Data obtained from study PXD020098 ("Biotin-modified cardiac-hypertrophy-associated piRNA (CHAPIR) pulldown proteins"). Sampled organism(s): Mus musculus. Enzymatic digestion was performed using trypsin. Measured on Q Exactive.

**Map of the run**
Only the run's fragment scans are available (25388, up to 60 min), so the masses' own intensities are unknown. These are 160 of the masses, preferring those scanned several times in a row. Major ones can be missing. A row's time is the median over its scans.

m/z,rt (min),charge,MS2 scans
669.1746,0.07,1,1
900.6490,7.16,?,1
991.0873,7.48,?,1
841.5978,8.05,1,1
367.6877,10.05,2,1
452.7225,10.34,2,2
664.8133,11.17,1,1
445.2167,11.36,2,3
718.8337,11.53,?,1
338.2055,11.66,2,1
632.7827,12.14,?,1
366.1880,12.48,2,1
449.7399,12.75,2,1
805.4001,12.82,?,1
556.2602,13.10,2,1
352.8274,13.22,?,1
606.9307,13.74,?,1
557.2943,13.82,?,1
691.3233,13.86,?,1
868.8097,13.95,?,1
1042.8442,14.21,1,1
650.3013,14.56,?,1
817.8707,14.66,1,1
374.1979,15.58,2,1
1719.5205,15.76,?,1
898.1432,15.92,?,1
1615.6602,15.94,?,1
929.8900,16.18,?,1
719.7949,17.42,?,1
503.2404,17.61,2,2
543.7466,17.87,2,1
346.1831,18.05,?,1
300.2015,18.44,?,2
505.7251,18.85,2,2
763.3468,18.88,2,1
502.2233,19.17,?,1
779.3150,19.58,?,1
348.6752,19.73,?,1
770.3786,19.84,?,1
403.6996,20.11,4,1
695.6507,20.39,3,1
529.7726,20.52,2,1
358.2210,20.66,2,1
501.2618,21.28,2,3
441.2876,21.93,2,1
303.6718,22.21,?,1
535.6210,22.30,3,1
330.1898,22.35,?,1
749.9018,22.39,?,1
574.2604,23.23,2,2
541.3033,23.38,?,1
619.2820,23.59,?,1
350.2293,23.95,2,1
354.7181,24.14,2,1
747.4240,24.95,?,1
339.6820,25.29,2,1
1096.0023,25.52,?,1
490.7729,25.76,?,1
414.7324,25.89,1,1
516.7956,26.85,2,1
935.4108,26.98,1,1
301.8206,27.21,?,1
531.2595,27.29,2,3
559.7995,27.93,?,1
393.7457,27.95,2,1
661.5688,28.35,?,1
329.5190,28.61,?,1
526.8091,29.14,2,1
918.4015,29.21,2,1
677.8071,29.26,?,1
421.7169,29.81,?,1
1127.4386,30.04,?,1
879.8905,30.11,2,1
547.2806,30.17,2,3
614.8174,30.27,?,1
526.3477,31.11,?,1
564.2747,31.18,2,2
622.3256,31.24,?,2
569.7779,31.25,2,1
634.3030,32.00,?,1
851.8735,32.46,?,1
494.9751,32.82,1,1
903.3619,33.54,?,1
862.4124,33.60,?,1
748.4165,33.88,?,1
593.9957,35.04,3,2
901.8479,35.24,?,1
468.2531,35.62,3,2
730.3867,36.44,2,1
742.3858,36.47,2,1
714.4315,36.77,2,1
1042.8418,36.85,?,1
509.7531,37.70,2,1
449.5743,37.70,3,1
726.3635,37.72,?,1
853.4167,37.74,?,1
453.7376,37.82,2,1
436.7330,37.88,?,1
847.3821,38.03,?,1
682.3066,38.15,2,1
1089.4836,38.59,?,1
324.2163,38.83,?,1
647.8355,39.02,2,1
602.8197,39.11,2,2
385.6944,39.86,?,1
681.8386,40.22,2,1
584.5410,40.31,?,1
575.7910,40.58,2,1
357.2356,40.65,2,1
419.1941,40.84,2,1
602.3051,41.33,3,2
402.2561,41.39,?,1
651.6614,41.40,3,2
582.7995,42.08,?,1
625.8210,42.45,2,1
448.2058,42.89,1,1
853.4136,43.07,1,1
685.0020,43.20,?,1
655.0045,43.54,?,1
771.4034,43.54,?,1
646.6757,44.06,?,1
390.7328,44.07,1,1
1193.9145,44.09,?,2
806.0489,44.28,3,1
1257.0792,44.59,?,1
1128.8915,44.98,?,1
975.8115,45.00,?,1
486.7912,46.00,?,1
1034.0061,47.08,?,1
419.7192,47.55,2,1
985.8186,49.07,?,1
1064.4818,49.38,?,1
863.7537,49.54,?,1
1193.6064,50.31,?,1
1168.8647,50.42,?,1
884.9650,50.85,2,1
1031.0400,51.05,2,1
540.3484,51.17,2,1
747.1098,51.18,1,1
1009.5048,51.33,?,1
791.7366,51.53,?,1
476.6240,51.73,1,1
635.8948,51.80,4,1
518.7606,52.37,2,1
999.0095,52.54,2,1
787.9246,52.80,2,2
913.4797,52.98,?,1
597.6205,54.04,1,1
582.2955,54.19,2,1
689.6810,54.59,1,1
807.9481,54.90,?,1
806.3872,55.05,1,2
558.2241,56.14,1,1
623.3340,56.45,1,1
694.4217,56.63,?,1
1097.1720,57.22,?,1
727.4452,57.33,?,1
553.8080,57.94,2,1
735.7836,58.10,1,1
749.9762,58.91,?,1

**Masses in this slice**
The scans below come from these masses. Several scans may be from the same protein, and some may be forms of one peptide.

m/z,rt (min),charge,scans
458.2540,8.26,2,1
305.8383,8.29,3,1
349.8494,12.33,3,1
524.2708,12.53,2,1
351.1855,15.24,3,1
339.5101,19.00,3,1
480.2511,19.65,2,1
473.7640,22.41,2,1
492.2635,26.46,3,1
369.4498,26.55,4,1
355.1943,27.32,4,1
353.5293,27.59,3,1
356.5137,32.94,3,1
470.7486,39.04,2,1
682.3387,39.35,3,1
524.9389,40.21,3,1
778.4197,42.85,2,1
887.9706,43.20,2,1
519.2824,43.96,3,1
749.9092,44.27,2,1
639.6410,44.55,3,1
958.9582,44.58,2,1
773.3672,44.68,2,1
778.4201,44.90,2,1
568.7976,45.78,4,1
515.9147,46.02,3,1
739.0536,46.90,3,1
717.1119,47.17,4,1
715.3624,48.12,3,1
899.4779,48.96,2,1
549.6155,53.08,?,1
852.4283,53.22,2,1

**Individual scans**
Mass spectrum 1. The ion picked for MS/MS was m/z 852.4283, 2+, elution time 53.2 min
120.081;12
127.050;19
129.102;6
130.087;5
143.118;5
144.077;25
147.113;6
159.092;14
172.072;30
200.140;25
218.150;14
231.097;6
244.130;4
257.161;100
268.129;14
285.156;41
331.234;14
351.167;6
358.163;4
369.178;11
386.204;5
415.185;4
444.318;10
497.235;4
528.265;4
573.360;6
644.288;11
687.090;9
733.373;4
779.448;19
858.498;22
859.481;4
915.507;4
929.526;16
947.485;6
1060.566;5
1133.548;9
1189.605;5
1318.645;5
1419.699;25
Assigned peaks:
129.102 y1-H2O
130.087 y1-NH3
144.077 a1
147.113 y1
172.072 b1
200.140 y2-H2O
218.150 y2
231.097 internal-TE
257.161 a2
268.129 b2-NH3
285.156 b2
331.234 y3
358.163 internal-LDE
369.178 b3-NH3
386.204 b3
415.185 internal-GLDE
444.318 y4
497.235 b4-H2O
573.360 y5
644.288 b5
858.498 y8
929.526 y9
1060.566 y10
1189.605 y11
1318.645 y12
1419.699 y13
Top hit: [Carbamidomethyl]-NLTEEMAGLDEIIAK, probability 80%; or something unlisted, probability 20%
Source protein: Myosin-6 (Myh6, Q02566), if the peptide is right

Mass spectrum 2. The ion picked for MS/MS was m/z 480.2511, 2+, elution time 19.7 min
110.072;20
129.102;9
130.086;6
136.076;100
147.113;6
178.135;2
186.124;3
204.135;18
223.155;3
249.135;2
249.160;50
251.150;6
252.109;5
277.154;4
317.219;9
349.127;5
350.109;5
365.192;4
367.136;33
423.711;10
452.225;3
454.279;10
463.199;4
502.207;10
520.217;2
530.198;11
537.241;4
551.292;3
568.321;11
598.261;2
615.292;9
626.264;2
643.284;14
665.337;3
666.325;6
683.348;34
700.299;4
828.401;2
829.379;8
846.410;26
Assigned peaks:
110.072 immonium H
129.102 y1-H2O
130.086 y1-NH3
136.076 immonium Y
147.113 y1
186.124 y2-H2O
204.135 y2
223.155 internal-HL-CO
249.160 a2
251.150 internal-HL
252.109 internal-NH
277.154 b2
317.219 y3
365.192 internal-NHL
367.136 internal-DNH
423.711 y7²⁺
454.279 y4
530.198 internal-YDNH
551.292 y5-NH3
568.321 y5
615.292 a5
626.264 b5-NH3
643.284 b5
665.337 y6-H2O
666.325 y6-NH3
683.348 y6
828.401 y7-H2O
829.379 y7-NH3
846.410 y7
Top hit: LYDNHLGK, probability 99%
Source protein: Myosin-6 (Myh6, Q02566) (or a close relative)

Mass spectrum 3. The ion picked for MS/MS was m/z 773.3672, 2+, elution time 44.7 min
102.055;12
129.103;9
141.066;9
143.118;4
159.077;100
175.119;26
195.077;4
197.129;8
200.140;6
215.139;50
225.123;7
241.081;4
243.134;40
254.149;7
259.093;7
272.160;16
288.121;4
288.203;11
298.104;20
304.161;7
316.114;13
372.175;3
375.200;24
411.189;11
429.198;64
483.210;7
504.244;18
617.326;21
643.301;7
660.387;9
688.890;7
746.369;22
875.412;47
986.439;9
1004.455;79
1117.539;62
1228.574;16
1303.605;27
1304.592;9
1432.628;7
Assigned peaks:
102.055 immonium E
175.119 y1
215.139 a2
225.123 b2-H2O
241.081 internal-EE-H2O
243.134 b2
259.093 internal-EE
288.121 internal-EE[Carbamidomethyl]-CO
298.104 internal-EE[Carbamidomethyl]-H2O
304.161 y2
316.114 internal-EE[Carbamidomethyl]
372.175 internal-LEE
375.200 y3
411.189 b3-H2O
429.198 b3
504.244 y4
617.326 y5
643.301 y10-H2O²⁺
746.369 y6
875.412 y7
986.439 y8-H2O
1004.455 y8
1117.539 y9
1303.605 y10
Top hit: IEE[Carbamidomethyl]LEEEIEAER, probability 35%; or IEE[Carbamidomethyl]LEEELEAER, probability 35%; or something unlisted, probability 30%
Source protein: Myosin-6 (Myh6, Q02566) (or a close relative), if the peptide is right

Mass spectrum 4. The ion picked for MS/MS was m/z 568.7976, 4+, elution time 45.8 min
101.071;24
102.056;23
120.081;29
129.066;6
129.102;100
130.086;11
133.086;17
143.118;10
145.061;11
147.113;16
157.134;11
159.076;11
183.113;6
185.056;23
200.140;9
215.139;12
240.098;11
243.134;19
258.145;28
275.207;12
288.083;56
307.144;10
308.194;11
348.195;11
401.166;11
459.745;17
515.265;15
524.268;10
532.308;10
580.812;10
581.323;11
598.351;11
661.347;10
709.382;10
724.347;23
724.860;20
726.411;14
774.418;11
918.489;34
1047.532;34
Assigned peaks:
101.071 immonium Q
102.056 immonium E
129.102 y1-H2O
130.086 y1-NH3
147.113 y1
258.145 y4-NH3²⁺
275.207 y2
401.166 internal-DD[Carbamidomethyl]L
459.745 y8²⁺
515.265 y9-H2O²⁺
524.268 y9²⁺
532.308 y4
580.812 y10²⁺
581.323 b5-NH3
598.351 b5
661.347 y5
709.382 b6-NH3
724.347 y12²⁺
726.411 b6
918.489 y8
1047.532 y9
Top hit: VKLEQQVDD[Carbamidomethyl]LEGSLEQEKK, probability 35%; or VKLEQQVD[Carbamidomethyl]DLEGSLEQEKK, probability 35%; or something unlisted, probability 30%
Source protein: Myosin-6 (Myh6, Q02566) (or a close relative), if the peptide is right

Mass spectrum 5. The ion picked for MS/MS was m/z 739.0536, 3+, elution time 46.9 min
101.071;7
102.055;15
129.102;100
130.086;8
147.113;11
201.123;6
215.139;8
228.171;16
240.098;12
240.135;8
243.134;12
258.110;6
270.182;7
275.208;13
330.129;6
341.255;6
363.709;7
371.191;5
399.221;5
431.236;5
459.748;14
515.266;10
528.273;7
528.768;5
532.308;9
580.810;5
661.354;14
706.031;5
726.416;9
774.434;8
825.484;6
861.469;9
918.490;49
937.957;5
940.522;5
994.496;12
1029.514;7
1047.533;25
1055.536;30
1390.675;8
Assigned peaks:
101.071 immonium Q
102.055 immonium E
129.102 y1-H2O
130.086 y1-NH3
147.113 y1
201.123 internal-SL
215.139 internal-LE-CO
228.171 b2
240.098 internal-EQ-H2O
243.134 internal-LE
258.110 internal-EQ
275.208 y2
330.129 internal-VDD
341.255 b3
363.709 b6²⁺
371.191 internal-LEQ
431.236 y7²⁺
459.748 y8²⁺
515.266 y9-H2O²⁺
528.273 b9²⁺
532.308 y4
580.810 y10²⁺
661.354 y5
706.031 y18³⁺
726.416 b6
774.434 y6
825.484 b7
861.469 y7
918.490 y8
937.957 y16²⁺
994.496 y17²⁺
1029.514 y9-H2O
1047.533 y9
1055.536 b9
1390.675 y12
Top hit: VKLEQQVDDLEGSLEQEKK, probability 99%
Source protein: Myosin-6 (Myh6, Q02566) (or a close relative)

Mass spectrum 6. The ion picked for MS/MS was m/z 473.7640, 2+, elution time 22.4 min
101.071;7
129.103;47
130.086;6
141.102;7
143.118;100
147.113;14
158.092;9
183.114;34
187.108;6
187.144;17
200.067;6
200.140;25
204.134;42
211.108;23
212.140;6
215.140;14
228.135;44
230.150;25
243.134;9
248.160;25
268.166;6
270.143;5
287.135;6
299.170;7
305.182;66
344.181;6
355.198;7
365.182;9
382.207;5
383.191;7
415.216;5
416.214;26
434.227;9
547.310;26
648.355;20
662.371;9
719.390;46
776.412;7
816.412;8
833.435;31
Assigned peaks:
129.103 y1-H2O
130.086 y1-NH3
147.113 y1
187.144 internal-TL-CO
200.140 a2
211.108 b2-NH3
215.140 internal-TL
228.135 b2
230.150 y2-H2O
248.160 y2
287.135 internal-NAT
299.170 b3
382.207 b4-H2O
383.191 b4-NH3
416.214 y3-H2O
434.227 y3
547.310 y4
648.355 y5
719.390 y6
816.412 y7-NH3
833.435 y7
Top hit: INATLE[Carbamidomethyl]TK, probability 75%; or something unlisted, probability 25%
Source protein: Myosin-6 (Myh6, Q02566) (or a close relative), if the peptide is right

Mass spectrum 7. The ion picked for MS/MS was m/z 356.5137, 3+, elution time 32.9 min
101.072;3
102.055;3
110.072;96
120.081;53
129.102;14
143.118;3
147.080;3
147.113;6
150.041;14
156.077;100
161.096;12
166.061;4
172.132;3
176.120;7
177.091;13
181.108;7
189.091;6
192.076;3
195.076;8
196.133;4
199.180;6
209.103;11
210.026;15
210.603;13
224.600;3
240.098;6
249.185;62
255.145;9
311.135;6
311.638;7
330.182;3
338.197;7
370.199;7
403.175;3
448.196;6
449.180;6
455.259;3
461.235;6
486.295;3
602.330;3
Assigned peaks:
101.072 a1
102.055 immonium E
110.072 immonium H
120.081 immonium F
156.077 y1
181.108 internal-AH-CO
209.103 internal-AH
224.600 b4-H2O²⁺
240.098 b2-H2O
255.145 y2
311.135 b3-H2O
370.199 y6²⁺
448.196 b4-H2O
449.180 b4-NH3
455.259 y4
461.235 y8-H2O²⁺
602.330 y5
Top hit: QEAHFSLVH, probability 99%
Source protein: Myosin-6 (Myh6, Q02566) (or a close relative)

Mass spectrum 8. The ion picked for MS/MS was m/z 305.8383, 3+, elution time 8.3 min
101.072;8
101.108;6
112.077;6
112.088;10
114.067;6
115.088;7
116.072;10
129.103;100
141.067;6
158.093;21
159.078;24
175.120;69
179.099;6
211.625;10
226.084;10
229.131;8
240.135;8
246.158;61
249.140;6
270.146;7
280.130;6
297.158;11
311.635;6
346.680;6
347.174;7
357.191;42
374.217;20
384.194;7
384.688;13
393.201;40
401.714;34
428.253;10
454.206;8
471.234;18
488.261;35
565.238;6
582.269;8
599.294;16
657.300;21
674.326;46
Assigned peaks:
101.072 immonium Q
101.108 immonium K
112.088 immonium R-NH3
158.093 y1-NH3
175.120 y1
179.099 y3-NH3²⁺
229.131 y2-NH3
246.158 y2
357.191 y3-NH3
374.217 y3
393.201 y6-NH3²⁺
401.714 y6²⁺
428.253 b3
471.234 y4-NH3
488.261 y4
657.300 y5-NH3
674.326 y5
Top hit: LKE[Carbamidomethyl]NQAR, probability 75%; or something unlisted, probability 25%
Source protein: Myosin-6 (Myh6, Q02566), if the peptide is right

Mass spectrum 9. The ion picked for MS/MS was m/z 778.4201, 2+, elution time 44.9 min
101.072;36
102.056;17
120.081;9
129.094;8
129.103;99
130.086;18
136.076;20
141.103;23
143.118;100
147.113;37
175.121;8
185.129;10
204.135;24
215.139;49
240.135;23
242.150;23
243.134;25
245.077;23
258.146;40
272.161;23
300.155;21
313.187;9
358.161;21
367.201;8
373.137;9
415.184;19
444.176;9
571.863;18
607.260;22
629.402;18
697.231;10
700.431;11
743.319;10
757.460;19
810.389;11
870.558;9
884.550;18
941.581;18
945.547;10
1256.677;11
Assigned peaks:
101.072 immonium Q
102.056 immonium E
129.103 y1-H2O
130.086 y1-NH3
143.118 a1
147.113 y1
258.146 y2-NH3
272.161 a2
300.155 b2
313.187 internal-QAL
373.137 internal-DEQ
415.184 b3
629.402 y5
700.431 y6
743.319 b6
884.550 y8
1256.677 y11
Top hit: [Carbamidomethyl]-IEDEQALALQLQK, probability 35%; or IE[Carbamidomethyl]DEQALALQLQK, probability 35%; or something unlisted, probability 30%
Source protein: Myosin-6 (Myh6, Q02566), if the peptide is right

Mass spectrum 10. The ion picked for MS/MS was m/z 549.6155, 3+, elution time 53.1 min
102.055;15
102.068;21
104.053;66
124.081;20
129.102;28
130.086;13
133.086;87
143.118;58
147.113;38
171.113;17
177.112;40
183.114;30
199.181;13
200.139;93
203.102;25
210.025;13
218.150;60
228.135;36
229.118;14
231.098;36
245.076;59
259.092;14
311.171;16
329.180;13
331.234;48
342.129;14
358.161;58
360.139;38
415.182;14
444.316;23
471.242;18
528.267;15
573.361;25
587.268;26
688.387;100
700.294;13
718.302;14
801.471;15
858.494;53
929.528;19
Assigned peaks:
102.055 immonium E
104.053 immonium M
129.102 y1-H2O
130.086 y1-NH3
143.118 internal-GL-CO
147.113 y1
171.113 internal-GL
200.139 a2
203.102 internal-TE-CO
218.150 y2
228.135 b2
229.118 internal-LD
231.098 internal-TE
245.076 internal-DE
259.092 internal-EE
311.171 b3-H2O
329.180 b3
331.234 y3
342.129 internal-TEE-H2O
358.161 internal-LDE
360.139 internal-TEE
415.182 internal-GLDE
444.316 y4
471.242 internal-LDEI
573.361 y5
587.268 b5
688.387 y6
700.294 b6-H2O
718.302 b6
801.471 y7
858.494 y8
929.528 y9
Top hit: NLTEEMAGLDEIIAK, probability 99%
Source protein: Myosin-6 (Myh6, Q02566)

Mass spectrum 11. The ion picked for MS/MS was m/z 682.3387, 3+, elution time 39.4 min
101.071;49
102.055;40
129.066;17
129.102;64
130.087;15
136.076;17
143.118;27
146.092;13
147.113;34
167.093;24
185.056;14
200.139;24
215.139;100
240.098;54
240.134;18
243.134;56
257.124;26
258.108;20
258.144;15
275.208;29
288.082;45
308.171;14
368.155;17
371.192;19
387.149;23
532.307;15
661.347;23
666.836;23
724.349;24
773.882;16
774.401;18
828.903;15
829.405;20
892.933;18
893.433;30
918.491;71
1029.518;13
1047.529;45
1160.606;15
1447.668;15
Relative to scan 5, the neutral mass is about 170.14 Da lighter. Recurring here: that scan's y1, y2, y4, y5, y8 and y9.
Assigned peaks:
101.071 immonium Q
102.055 immonium E
129.102 y1-H2O
130.087 y1-NH3
147.113 y1
215.139 a2
240.098 internal-EQ-H2O
243.134 b2
257.124 internal-QQ
258.108 internal-EQ
258.144 y4-NH3²⁺
275.208 y2
288.082 internal-DD[Carbamidomethyl]
371.192 b3
387.149 internal-VDD[Carbamidomethyl]
532.307 y4
661.347 y5
666.836 y11²⁺
724.349 y12²⁺
773.882 y13²⁺
828.903 y14-H2O²⁺
829.405 y14-NH3²⁺
892.933 y15-H2O²⁺
893.433 y15-NH3²⁺
918.491 y8
1029.518 y9-H2O
1047.529 y9
1160.606 y10
Top hit: LEQQVDD[Carbamidomethyl]LEGSLEQEKK, probability 80%; or LEQQVD[Carbamidomethyl]DLEGSLEQEKK, probability 10%
Source protein: Myosin-6 (Myh6, Q02566) (or a close relative)

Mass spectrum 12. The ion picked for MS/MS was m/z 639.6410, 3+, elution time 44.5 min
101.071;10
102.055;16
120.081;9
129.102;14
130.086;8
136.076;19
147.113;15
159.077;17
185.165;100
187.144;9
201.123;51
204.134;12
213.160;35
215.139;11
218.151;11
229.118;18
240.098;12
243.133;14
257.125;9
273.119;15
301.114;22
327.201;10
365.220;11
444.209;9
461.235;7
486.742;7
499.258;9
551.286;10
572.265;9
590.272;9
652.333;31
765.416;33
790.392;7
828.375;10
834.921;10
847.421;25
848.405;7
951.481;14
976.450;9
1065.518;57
Assigned peaks:
101.071 immonium Q
102.055 immonium E
129.102 y1-H2O
130.086 y1-NH3
147.113 y1
215.139 a2
243.133 b2
444.209 y3-NH3
461.235 y3
499.258 b4
572.265 y4-H2O
590.272 y4
790.392 y6
828.375 b7
847.421 y7
976.450 y8
Top hit: LEQQVDDLEGSLEQE[Carbamidomethyl]K, probability 75%; or something unlisted, probability 25%
Source protein: Myosin-6 (Myh6, Q02566) (or a close relative), if the peptide is right

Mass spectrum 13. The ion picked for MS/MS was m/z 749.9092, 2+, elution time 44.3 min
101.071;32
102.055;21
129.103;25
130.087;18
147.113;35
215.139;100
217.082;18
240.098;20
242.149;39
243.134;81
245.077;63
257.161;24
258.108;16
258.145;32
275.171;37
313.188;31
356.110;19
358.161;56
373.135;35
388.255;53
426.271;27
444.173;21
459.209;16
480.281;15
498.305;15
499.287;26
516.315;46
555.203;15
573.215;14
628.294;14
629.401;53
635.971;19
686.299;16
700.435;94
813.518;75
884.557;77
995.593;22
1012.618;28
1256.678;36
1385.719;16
Assigned peaks:
101.071 immonium Q
102.055 immonium E
129.103 y1-H2O
130.087 y1-NH3
147.113 y1
215.139 a2
217.082 internal-ED-CO
240.098 internal-EQ-H2O
242.149 internal-LQ
243.134 b2
245.077 internal-ED
257.161 y2-H2O
258.108 internal-EQ
258.145 y2-NH3
275.171 y2
313.188 internal-QAL
358.161 b3
373.135 internal-DEQ
388.255 y3
426.271 internal-LALQ
444.173 internal-DEQA
498.305 y4-H2O
499.287 y4-NH3
516.315 y4
629.401 y5
686.299 b6
700.435 y6
813.518 y7
884.557 y8
995.593 y9-NH3
1012.618 y9
1256.678 y11
1385.719 y12
Top hit: IEDEQALALQLQK, probability 99%
Source protein: Myosin-6 (Myh6, Q02566)

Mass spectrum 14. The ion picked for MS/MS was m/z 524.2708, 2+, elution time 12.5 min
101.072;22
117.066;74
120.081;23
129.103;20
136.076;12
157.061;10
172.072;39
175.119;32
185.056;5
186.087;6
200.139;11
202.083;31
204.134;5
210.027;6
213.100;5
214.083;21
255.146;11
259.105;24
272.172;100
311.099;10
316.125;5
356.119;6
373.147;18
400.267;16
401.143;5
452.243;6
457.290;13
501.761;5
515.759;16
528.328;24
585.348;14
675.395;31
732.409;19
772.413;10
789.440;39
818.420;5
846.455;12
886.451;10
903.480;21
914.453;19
Assigned peaks: no assignments
Top hit: not identified

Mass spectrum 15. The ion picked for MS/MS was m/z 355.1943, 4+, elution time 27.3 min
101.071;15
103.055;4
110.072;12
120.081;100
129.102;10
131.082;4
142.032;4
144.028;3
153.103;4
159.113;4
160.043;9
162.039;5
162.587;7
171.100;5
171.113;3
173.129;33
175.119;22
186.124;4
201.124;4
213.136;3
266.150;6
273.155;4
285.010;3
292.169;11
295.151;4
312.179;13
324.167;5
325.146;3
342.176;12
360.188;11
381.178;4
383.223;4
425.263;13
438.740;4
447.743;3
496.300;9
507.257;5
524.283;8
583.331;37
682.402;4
Assigned peaks:
101.071 immonium Q
110.072 immonium H
120.081 immonium F
173.129 internal-TV-CO
175.119 y1
186.124 b2
201.124 internal-TV
213.136 y3²⁺
273.155 b3
292.169 y5²⁺
295.151 y2-NH3
312.179 y2
342.176 b4-H2O
360.188 b4
383.223 y7-H2O²⁺
425.263 y3
447.743 y8-NH3²⁺
496.300 y4
507.257 b5
583.331 y5
682.402 y6
Top hit: KGSSFQTVSALHR, probability 99%
Source protein: Myosin-6 (Myh6, Q02566) (or a close relative)

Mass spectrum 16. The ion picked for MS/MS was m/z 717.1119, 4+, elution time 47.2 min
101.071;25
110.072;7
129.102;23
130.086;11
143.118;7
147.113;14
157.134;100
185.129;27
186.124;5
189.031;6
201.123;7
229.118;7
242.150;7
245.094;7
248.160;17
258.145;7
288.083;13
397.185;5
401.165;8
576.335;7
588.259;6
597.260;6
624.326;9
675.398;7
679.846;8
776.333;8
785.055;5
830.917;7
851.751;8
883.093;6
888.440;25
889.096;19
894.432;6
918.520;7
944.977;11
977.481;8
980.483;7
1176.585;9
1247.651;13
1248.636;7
Assigned peaks:
101.071 immonium Q
110.072 immonium H
129.102 y1-H2O
130.086 y1-NH3
147.113 y1
157.134 a2
185.129 b2
201.123 internal-LD-CO
229.118 internal-LD
242.150 internal-LQ
248.160 y2
288.083 internal-DD[Carbamidomethyl]
401.165 internal-LDD[Carbamidomethyl]
576.335 y5
624.326 y11²⁺
675.398 y6
679.846 y12-NH3²⁺
785.055 y20³⁺
830.917 y14²⁺
851.751 y22³⁺
888.440 y15²⁺
894.432 y23³⁺
918.520 y8
944.977 y16²⁺
977.481 b9
980.483 y17²⁺
1247.651 y11
Top hit: ALQEAHQQALDD[Carbamidomethyl]LQAEEDKVNTLTK, probability 60%; or ALQEAHQQALD[Carbamidomethyl]DLQAEEDKVNTLTK, probability 10%; or something unlisted, probability 30%
Source protein: Myosin-6 (Myh6, Q02566) (or a close relative), if the peptide is right

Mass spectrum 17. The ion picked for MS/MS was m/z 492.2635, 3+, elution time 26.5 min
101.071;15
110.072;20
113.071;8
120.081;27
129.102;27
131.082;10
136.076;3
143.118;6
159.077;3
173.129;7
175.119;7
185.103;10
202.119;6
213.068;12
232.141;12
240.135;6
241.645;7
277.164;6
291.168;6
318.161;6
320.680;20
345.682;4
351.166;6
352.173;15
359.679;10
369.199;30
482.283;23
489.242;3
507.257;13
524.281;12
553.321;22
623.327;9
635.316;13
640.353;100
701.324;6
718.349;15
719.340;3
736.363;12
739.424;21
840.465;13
Against scan 15, this peptide measures about 57.02 Da heavier. The peaks in common include scan 15's b5 and y1. Shifted by that mass, divided by the ion's charge: that scan's y2 to 369.199, y3 to 482.283, y3²⁺ to 241.645, y4 to 553.321, y5 to 640.353.
Assigned peaks:
101.071 immonium Q
110.072 immonium H
120.081 immonium F
131.082 internal-SA-CO
159.077 internal-SA
175.119 y1
185.103 y2²⁺
241.645 y3²⁺
277.164 y4²⁺
318.161 b6²⁺
320.680 y5²⁺
352.173 y2-NH3
359.679 b7-H2O²⁺
369.199 y2
482.283 y3
489.242 b5-H2O
507.257 b5
553.321 y4
623.327 y5-NH3
635.316 b6
640.353 y5
718.349 b7-H2O
719.340 b7-NH3
736.363 b7
739.424 y6
840.465 y7
Top hit: KGSSFQTVSALH[Carbamidomethyl]R, probability 75%; or something unlisted, probability 25%
Source protein: Myosin-6 (Myh6, Q02566) (or a close relative), if the peptide is right

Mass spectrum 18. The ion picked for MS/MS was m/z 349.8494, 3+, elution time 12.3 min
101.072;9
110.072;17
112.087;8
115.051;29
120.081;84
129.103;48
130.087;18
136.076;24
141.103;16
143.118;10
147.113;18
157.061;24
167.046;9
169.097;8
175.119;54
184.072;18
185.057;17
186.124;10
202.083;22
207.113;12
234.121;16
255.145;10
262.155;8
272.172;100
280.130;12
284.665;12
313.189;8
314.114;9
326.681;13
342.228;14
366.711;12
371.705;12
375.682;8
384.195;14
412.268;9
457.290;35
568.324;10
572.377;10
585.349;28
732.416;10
Assigned peaks:
101.072 immonium Q
112.087 immonium R-NH3
120.081 immonium F
175.119 y1
184.072 b2-H2O
185.057 b2-NH3
202.083 b2
255.145 y2-NH3
272.172 y2
284.665 y4-NH3²⁺
366.711 y5²⁺
457.290 y3
568.324 y4-NH3
585.349 y4
732.416 y5
Top hit: SNNFQK[Carbamidomethyl]PR, probability 90%
Source protein: Myosin-6 (Myh6, Q02566) (or a close relative)

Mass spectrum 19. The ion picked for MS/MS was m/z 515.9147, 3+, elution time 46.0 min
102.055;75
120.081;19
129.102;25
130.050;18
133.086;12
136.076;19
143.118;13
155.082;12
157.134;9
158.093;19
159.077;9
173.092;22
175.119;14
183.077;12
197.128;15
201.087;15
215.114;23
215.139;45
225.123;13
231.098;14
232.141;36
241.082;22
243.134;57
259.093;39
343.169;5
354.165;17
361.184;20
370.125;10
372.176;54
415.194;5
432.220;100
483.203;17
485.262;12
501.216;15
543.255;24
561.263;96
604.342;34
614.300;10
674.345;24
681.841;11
Assigned peaks:
102.055 immonium E
158.093 y1-NH3
173.092 internal-EA-CO
175.119 y1
183.077 internal-EA-H2O
201.087 internal-EA
215.139 a2
225.123 b2-H2O
231.098 internal-EE-CO
241.082 internal-EE-H2O
243.134 b2
259.093 internal-EE
343.169 y2-H2O
354.165 b3-H2O
361.184 y2
372.176 b3
415.194 y3-NH3
432.220 y3
485.262 b4
501.216 internal-EELE
543.255 y4-H2O
561.263 y4
614.300 b5
674.345 y5
Top hit: IEELEEEIEAE[Carbamidomethyl]R, probability 35%; or IEELEEELEAE[Carbamidomethyl]R, probability 35%; or something unlisted, probability 30%
Source protein: Myosin-6 (Myh6, Q02566) (or a close relative), if the peptide is right

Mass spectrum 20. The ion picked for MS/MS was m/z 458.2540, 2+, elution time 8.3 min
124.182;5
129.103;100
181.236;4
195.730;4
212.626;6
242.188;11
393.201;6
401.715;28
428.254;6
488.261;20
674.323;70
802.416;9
Assigned peaks:
242.188 b2
393.201 y6-NH3²⁺
401.715 y6²⁺
428.254 b3
488.261 y4
674.323 y5
802.416 y6
Top hit: LKE[Carbamidomethyl]NQAR, probability 90%
Source protein: Myosin-6 (Myh6, Q02566)

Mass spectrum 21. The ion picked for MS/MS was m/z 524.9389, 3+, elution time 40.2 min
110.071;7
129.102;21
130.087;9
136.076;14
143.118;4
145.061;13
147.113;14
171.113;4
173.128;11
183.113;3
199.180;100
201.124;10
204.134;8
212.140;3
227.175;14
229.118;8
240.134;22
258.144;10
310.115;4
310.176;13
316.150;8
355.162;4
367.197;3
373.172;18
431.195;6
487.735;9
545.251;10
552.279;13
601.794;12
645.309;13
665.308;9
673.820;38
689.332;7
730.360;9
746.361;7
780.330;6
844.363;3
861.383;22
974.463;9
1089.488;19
Assigned peaks:
110.071 immonium H
129.102 y1-H2O
130.087 y1-NH3
136.076 immonium Y
143.118 internal-LG-CO
145.061 internal-GS
147.113 y1
171.113 internal-LG
173.128 internal-SL-CO
183.113 internal-SL-H2O
199.180 a2
201.124 internal-SL
227.175 b2
229.118 internal-LD
240.134 internal-LGS-H2O
258.144 internal-LGS
310.115 internal-D[Carbamidomethyl]H
310.176 y2
316.150 internal-SLD
373.172 internal-GSLD
431.195 y6²⁺
487.735 y7²⁺
545.251 y8²⁺
552.279 y4
601.794 y9²⁺
645.309 y10²⁺
665.308 y11-NH3²⁺
673.820 y11²⁺
689.332 y5
730.360 y12²⁺
844.363 y6-NH3
861.383 y6
974.463 y7
1089.488 y8
Top hit: LLGSLDID[Carbamidomethyl]HNQYK, probability 40%; or LLGSLDIDH[Carbamidomethyl]NQYK, probability 35%; or something unlisted, probability 25%
Source protein: Myosin-6 (Myh6, Q02566) (or a close relative), if the peptide is right

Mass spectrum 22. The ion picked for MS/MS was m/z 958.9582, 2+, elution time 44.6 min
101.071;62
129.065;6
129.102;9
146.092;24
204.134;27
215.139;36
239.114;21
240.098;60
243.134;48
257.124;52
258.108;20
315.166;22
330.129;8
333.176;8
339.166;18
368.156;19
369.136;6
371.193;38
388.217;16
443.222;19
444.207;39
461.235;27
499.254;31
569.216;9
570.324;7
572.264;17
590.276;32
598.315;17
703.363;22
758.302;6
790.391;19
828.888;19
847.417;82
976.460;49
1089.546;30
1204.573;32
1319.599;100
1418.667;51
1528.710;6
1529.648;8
Assigned peaks:
101.071 immonium Q
129.102 y1-H2O
215.139 a2
240.098 internal-EQ-H2O
243.134 b2
257.124 internal-QQ
258.108 internal-EQ
315.166 y2-H2O
330.129 internal-VDD
333.176 y2
371.193 b3
443.222 y3-H2O
444.207 y3-NH3
461.235 y3
499.254 b4
570.324 a5
572.264 y4-H2O
590.276 y4
598.315 b5
703.363 y5
790.391 y6
828.888 y14-H2O²⁺
847.417 y7
976.460 y8
1089.546 y9
1204.573 y10
1319.599 y11
1418.667 y12
1528.710 y13-H2O
Top hit: LEQQVDDLEGSLEQE[Carbamidomethyl]K, probability 65%; or LEQQVDDLEGSLEQEK[Carbamidomethyl], probability 10%; or something unlisted, probability 25%
Source protein: Myosin-6 (Myh6, Q02566) (or a close relative), if the peptide is right

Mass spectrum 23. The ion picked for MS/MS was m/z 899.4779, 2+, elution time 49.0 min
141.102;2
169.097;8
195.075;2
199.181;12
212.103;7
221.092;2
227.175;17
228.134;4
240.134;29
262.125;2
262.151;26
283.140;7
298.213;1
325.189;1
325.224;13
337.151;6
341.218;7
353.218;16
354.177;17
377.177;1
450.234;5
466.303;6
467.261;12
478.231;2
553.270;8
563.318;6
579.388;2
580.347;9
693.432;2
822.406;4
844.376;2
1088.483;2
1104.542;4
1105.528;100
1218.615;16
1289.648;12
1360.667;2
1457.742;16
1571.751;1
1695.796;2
Assigned peaks:
141.102 internal-PA-CO
169.097 internal-PA
199.181 a2
212.103 internal-NP
227.175 b2
228.134 internal-LN
240.134 internal-PAA
262.151 y2
283.140 internal-NPA
325.189 internal-LNP
341.218 b3
353.218 internal-PAAI
354.177 internal-NPAA
377.177 y3
553.270 y9²⁺
563.318 b6-NH3
580.347 b6
693.432 b7
822.406 y7
1105.528 y9
1218.615 y10
1289.648 y11
1360.667 y12
1457.742 y13
Top hit: ILNPAAIPE[Carbamidomethyl]GQFIDSR, probability 70%; or something unlisted, probability 30%
Source protein: Myosin-6 (Myh6, Q02566) (or a close relative), if the peptide is right

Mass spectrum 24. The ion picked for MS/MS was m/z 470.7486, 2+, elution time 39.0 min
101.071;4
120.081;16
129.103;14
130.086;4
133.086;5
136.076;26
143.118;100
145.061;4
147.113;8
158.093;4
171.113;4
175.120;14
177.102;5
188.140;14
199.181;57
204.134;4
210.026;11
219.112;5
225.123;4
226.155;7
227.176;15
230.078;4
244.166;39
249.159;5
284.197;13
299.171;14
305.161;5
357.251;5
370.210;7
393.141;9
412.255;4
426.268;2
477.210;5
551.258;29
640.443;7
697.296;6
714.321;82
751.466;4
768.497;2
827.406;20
Assigned peaks:
120.081 immonium F
136.076 immonium Y
158.093 y1-NH3
175.120 y1
199.181 a2
227.176 b2
230.078 internal-GD[Carbamidomethyl]
305.161 y2-NH3
393.141 internal-YGD[Carbamidomethyl]
477.210 y3-NH3
551.258 y4
697.296 y5-NH3
714.321 y5
827.406 y6
Top hit: ILYGD[Carbamidomethyl]FR, probability 75%; or something unlisted, probability 25%
Source protein: Myosin-6 (Myh6, Q02566) (or a close relative), if the peptide is right

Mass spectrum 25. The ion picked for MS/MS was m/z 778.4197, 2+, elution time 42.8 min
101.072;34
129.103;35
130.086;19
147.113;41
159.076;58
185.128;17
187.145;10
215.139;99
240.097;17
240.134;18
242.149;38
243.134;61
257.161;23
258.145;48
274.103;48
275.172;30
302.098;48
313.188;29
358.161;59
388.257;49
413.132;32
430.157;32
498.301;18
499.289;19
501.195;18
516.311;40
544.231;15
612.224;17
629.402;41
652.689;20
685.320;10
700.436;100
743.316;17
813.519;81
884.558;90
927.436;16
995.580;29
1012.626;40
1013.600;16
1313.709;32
Against scan 13, the neutral mass is about 57.02 Da heavier. The peaks in common include that scan's y2, y3, y4, y5, y6, y7, y8 and y9. Moved by the same mass: that scan's b6 to 743.316, y11 to 1313.709.
Assigned peaks:
101.072 immonium Q
129.103 y1-H2O
130.086 y1-NH3
147.113 y1
185.128 internal-AL
215.139 a2
242.149 internal-LQ
243.134 b2
257.161 y2-H2O
258.145 y2-NH3
274.103 internal-DE[Carbamidomethyl]-CO
275.172 y2
302.098 internal-DE[Carbamidomethyl]
313.188 internal-QAL
358.161 b3
388.257 y3
430.157 internal-DE[Carbamidomethyl]Q
498.301 y9-NH3²⁺
499.289 y4-NH3
501.195 internal-DE[Carbamidomethyl]QA
516.311 y4
544.231 b4
629.402 y5
700.436 y6
743.316 b6
813.519 y7
884.558 y8
927.436 b8
995.580 y9-NH3
1012.626 y9
1313.709 y11
Top hit: IEDE[Carbamidomethyl]QALALQLQK, probability 85%; or something unlisted, probability 15%
Source protein: Myosin-6 (Myh6, Q02566)

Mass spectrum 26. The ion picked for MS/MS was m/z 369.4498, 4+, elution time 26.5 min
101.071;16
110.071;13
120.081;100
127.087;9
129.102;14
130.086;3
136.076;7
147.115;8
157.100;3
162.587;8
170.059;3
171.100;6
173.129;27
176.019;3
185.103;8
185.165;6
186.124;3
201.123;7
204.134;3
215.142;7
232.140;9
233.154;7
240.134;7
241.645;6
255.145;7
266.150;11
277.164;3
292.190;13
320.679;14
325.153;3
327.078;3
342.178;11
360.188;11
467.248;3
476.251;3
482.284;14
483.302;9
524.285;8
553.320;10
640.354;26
Compared with scan 15, the neutral mass is about 57.02 Da heavier. Recurring here: scan 15's b2 and b4. Moved by the same mass, divided by the ion's charge: that scan's y3 to 482.284, y3²⁺ to 241.645, y4 to 553.320, y5 to 640.354, y5²⁺ to 320.679.
Assigned peaks:
101.071 immonium Q
110.071 immonium H
120.081 immonium F
173.129 internal-TV-CO
185.103 y2²⁺
186.124 b2
201.123 internal-TV
241.645 y3²⁺
255.145 b3-H2O
277.164 y4²⁺
320.679 y5²⁺
342.178 b4-H2O
360.188 b4
476.251 y8-NH3²⁺
482.284 y3
553.320 y4
640.354 y5
Top hit: KGSSFQTVSALH[Carbamidomethyl]R, probability 55%; or something unlisted, probability 45%
Source protein: Myosin-6 (Myh6, Q02566) (or a close relative), if the peptide is right

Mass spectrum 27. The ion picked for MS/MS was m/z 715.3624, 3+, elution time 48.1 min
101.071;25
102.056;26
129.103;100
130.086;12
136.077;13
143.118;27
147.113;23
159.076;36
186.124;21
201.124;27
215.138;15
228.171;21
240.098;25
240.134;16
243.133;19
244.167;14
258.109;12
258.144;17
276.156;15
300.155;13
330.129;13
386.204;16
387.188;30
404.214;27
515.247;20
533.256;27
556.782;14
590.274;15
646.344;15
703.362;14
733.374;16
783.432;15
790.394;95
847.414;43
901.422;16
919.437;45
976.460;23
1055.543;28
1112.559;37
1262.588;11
Relative to scan 5, this peptide measures about 71.07 Da lighter. Shared peaks include scan 5's b2 and y1. Shifted by that mass: that scan's y7 to 790.394.
Assigned peaks:
101.071 immonium Q
102.056 immonium E
129.103 y1-H2O
130.086 y1-NH3
147.113 y1
201.124 internal-SL
215.138 internal-LE-CO
228.171 b2
240.098 internal-EQ-H2O
243.133 internal-LE
258.109 internal-EQ
258.144 y2-H2O
276.156 y2
300.155 internal-LE[Carbamidomethyl]
330.129 internal-VDD
386.204 y3-H2O
387.188 y3-NH3
404.214 y3
515.247 y4-H2O
533.256 y4
556.782 b9²⁺
646.344 y5
733.374 y6
783.432 b6
790.394 y7
901.422 y8-H2O
919.437 y8
1112.559 b9
1262.588 y11
Top hit: VKLE[Carbamidomethyl]QQVDDLEGSLEQEK, probability 65%; or something unlisted, probability 35%
Source protein: Myosin-6 (Myh6, Q02566) (or a close relative), if the peptide is right

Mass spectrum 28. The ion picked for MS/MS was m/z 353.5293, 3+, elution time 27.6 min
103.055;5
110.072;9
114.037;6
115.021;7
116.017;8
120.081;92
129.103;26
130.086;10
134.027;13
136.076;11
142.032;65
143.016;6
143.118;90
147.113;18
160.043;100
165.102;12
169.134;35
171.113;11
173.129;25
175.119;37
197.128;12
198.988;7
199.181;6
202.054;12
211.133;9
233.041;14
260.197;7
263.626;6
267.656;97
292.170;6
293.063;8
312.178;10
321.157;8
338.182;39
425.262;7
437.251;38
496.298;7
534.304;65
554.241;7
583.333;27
Compared with scan 15, this peptide measures about 359.18 Da lighter. Recurring here: scan 15's y1, y2, y3, y4, y5 and y5²⁺.
Assigned peaks:
110.072 immonium H
120.081 immonium F
175.119 y1
292.170 y5²⁺
312.178 y2
425.262 y3
496.298 y4
583.333 y5
Top hit: FQTVSALHR, probability 80%; or something unlisted, probability 20%
Source protein: Myosin-6 (Myh6, Q02566) (or a close relative), if the peptide is right

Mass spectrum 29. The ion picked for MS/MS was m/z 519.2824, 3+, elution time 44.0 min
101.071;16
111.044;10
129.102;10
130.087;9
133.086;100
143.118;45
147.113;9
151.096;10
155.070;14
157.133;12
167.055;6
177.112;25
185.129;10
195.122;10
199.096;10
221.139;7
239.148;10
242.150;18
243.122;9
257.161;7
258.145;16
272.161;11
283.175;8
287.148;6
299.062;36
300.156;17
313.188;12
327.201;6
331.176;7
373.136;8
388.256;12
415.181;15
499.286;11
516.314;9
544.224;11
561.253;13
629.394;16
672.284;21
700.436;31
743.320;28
Assigned peaks:
101.071 immonium Q
129.102 y1-H2O
130.087 y1-NH3
143.118 a1
147.113 y1
157.133 internal-AL-CO
185.129 internal-AL
242.150 internal-LQ
257.161 y2-H2O
258.145 y2-NH3
272.161 a2
300.156 b2
313.188 internal-QAL
373.136 internal-DEQ
388.256 y3
415.181 b3
499.286 y4-NH3
516.314 y4
544.224 b4
629.394 y5
672.284 b5
700.436 y6
743.320 b6
Top hit: [Carbamidomethyl]-IEDEQALALQLQK, probability 50%; or IE[Carbamidomethyl]DEQALALQLQK, probability 25%; or something unlisted, probability 25%
Source protein: Myosin-6 (Myh6, Q02566), if the peptide is right

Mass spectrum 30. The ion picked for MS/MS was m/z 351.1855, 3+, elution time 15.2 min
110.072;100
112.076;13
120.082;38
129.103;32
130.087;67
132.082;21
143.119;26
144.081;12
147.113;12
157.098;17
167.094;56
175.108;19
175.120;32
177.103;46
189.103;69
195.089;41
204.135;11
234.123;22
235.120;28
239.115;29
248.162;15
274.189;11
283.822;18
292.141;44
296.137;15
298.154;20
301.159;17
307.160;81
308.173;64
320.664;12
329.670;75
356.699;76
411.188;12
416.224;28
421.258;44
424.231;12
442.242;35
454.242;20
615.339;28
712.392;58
Assigned peaks:
110.072 immonium H
120.082 immonium F
175.108 a2
175.120 y1
274.189 y2
283.822 y6³⁺
308.173 y4²⁺
356.699 y5²⁺
421.258 y3
615.339 y4
712.392 y5
Top hit: TTHPH[Carbamidomethyl]FVR, probability 90%
Source protein: Myosin-6 (Myh6, Q02566) (or a close relative)

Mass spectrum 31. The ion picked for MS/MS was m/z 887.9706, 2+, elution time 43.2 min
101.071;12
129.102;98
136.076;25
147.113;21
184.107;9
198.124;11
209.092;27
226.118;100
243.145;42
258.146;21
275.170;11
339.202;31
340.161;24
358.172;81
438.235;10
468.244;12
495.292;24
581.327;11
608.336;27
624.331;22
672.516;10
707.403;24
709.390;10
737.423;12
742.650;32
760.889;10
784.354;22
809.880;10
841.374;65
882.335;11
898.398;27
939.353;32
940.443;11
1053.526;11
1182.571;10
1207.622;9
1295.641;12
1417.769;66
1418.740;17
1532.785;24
Assigned peaks:
101.071 immonium Q
129.102 y1-H2O
136.076 immonium Y
147.113 y1
226.118 b2-NH3
243.145 b2
258.146 y2-NH3
275.170 y2
340.161 b3-H2O
358.172 b3
438.235 y3
608.336 y5
707.403 y6
709.390 y12²⁺
1207.622 y10
1417.769 y12
1532.785 y13
Top hit: NKDPLNE[Carbamidomethyl]TVVGLYQK, probability 70%; or something unlisted, probability 30%
Source protein: Myosin-6 (Myh6, Q02566) (or a close relative), if the peptide is right

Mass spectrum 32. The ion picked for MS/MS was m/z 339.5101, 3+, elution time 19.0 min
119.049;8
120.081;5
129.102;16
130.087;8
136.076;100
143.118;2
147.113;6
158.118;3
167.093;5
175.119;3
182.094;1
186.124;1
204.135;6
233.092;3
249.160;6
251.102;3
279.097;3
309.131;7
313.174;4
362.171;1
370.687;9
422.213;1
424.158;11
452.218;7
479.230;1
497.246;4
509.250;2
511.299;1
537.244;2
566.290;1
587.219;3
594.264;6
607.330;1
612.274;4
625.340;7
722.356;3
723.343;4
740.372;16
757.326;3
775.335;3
Against scan 2, this peptide measures about 57.02 Da heavier. Recurring here: scan 2's y1 and y2. Moved by the same mass, divided by the ion's charge: scan 2's y4 to 511.299, y5 to 625.340, y6 to 740.372, y7²⁺ to 452.218.
Assigned peaks:
129.102 y1-H2O
130.087 y1-NH3
136.076 immonium Y
147.113 y1
186.124 y2-H2O
204.135 y2
249.160 a2
251.102 internal-YD-CO
279.097 internal-YD
309.131 internal-NH[Carbamidomethyl]
313.174 y5²⁺
362.171 y6-NH3²⁺
370.687 y6²⁺
422.213 internal-NH[Carbamidomethyl]L
424.158 internal-DNH[Carbamidomethyl]
452.218 y7²⁺
511.299 y4
537.244 internal-DNH[Carbamidomethyl]L
587.219 internal-YDNH[Carbamidomethyl]
625.340 y5
722.356 y6-H2O
723.343 y6-NH3
740.372 y6
Top hit: LYDNH[Carbamidomethyl]LGK, probability 75%; or something unlisted, probability 25%
Source protein: Myosin-6 (Myh6, Q02566) (or a close relative), if the peptide is right

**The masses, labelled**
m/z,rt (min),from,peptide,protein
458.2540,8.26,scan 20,LKE[Carbamidomethyl]NQAR,Myh6
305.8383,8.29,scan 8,LKE[Carbamidomethyl]NQAR (uncertain),"Myh6, if the peptide is right"
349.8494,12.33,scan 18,SNNFQK[Carbamidomethyl]PR,Myh6 (or a close relative)
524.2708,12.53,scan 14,unknown,-
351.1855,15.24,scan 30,TTHPH[Carbamidomethyl]FVR,Myh6 (or a close relative)
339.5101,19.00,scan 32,LYDNH[Carbamidomethyl]LGK (uncertain),"Myh6 (or a close relative), if the peptide is right"
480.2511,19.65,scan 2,LYDNHLGK,Myh6 (or a close relative)
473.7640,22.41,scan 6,INATLE[Carbamidomethyl]TK (uncertain),"Myh6 (or a close relative), if the peptide is right"
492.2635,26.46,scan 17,KGSSFQTVSALH[Carbamidomethyl]R (uncertain),"Myh6 (or a close relative), if the peptide is right"
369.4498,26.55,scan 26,KGSSFQTVSALH[Carbamidomethyl]R (uncertain),"Myh6 (or a close relative), if the peptide is right"
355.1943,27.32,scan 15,KGSSFQTVSALHR,Myh6 (or a close relative)
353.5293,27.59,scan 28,FQTVSALHR (uncertain),"Myh6 (or a close relative), if the peptide is right"
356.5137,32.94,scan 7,QEAHFSLVH,Myh6 (or a close relative)
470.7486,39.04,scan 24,ILYGD[Carbamidomethyl]FR (uncertain),"Myh6 (or a close relative), if the peptide is right"
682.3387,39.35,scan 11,LEQQVDD[Carbamidomethyl]LEGSLEQEKK (site uncertain),Myh6 (or a close relative)
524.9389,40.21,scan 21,LLGSLDID[Carbamidomethyl]HNQYK (only a guess),"Myh6 (or a close relative), if the peptide is right"
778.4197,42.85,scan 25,IEDE[Carbamidomethyl]QALALQLQK,Myh6
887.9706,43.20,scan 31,NKDPLNE[Carbamidomethyl]TVVGLYQK (uncertain),"Myh6 (or a close relative), if the peptide is right"
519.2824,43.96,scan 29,[Carbamidomethyl]-IEDEQALALQLQK (only a guess),"Myh6, if the peptide is right"
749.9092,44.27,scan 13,IEDEQALALQLQK,Myh6
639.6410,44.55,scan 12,LEQQVDDLEGSLEQE[Carbamidomethyl]K (uncertain),"Myh6 (or a close relative), if the peptide is right"
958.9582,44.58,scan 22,LEQQVDDLEGSLEQE[Carbamidomethyl]K (uncertain),"Myh6 (or a close relative), if the peptide is right"
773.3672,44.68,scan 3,IEE[Carbamidomethyl]LEEEIEAER (only a guess),"Myh6 (or a close relative), if the peptide is right"
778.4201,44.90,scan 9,[Carbamidomethyl]-IEDEQALALQLQK (only a guess),"Myh6, if the peptide is right"
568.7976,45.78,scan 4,VKLEQQVDD[Carbamidomethyl]LEGSLEQEKK (only a guess),"Myh6 (or a close relative), if the peptide is right"
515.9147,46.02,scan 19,IEELEEEIEAE[Carbamidomethyl]R (only a guess),"Myh6 (or a close relative), if the peptide is right"
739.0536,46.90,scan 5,VKLEQQVDDLEGSLEQEKK,Myh6 (or a close relative)
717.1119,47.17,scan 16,ALQEAHQQALDD[Carbamidomethyl]LQAEEDKVNTLTK (uncertain),"Myh6 (or a close relative), if the peptide is right"
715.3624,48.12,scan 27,VKLE[Carbamidomethyl]QQVDDLEGSLEQEK (uncertain),"Myh6 (or a close relative), if the peptide is right"
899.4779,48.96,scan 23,ILNPAAIPE[Carbamidomethyl]GQFIDSR (uncertain),"Myh6 (or a close relative), if the peptide is right"
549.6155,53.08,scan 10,NLTEEMAGLDEIIAK,Myh6
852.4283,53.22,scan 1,[Carbamidomethyl]-NLTEEMAGLDEIIAK (uncertain),"Myh6, if the peptide is right"

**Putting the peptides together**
- Scans 2, 5, 7, 10, 11, 13, 15, 18, 20, 25 and 30: 10 peptides of Myosin-6 (Myh6, Q02566). These scans cover residues 553-568, 574-582, 642-654, 666-673, 979-993, 1027-1045, 1096-1108 and 1110-1116 of its 1938 residues. 7 of the peptides could also come from a close relative. Scans 1, 3, 4, 6, 8, 9, 12, 16, 17, 19, 21, 22, 23, 24, 26, 27, 28, 29, 31 and 32 may belong here too.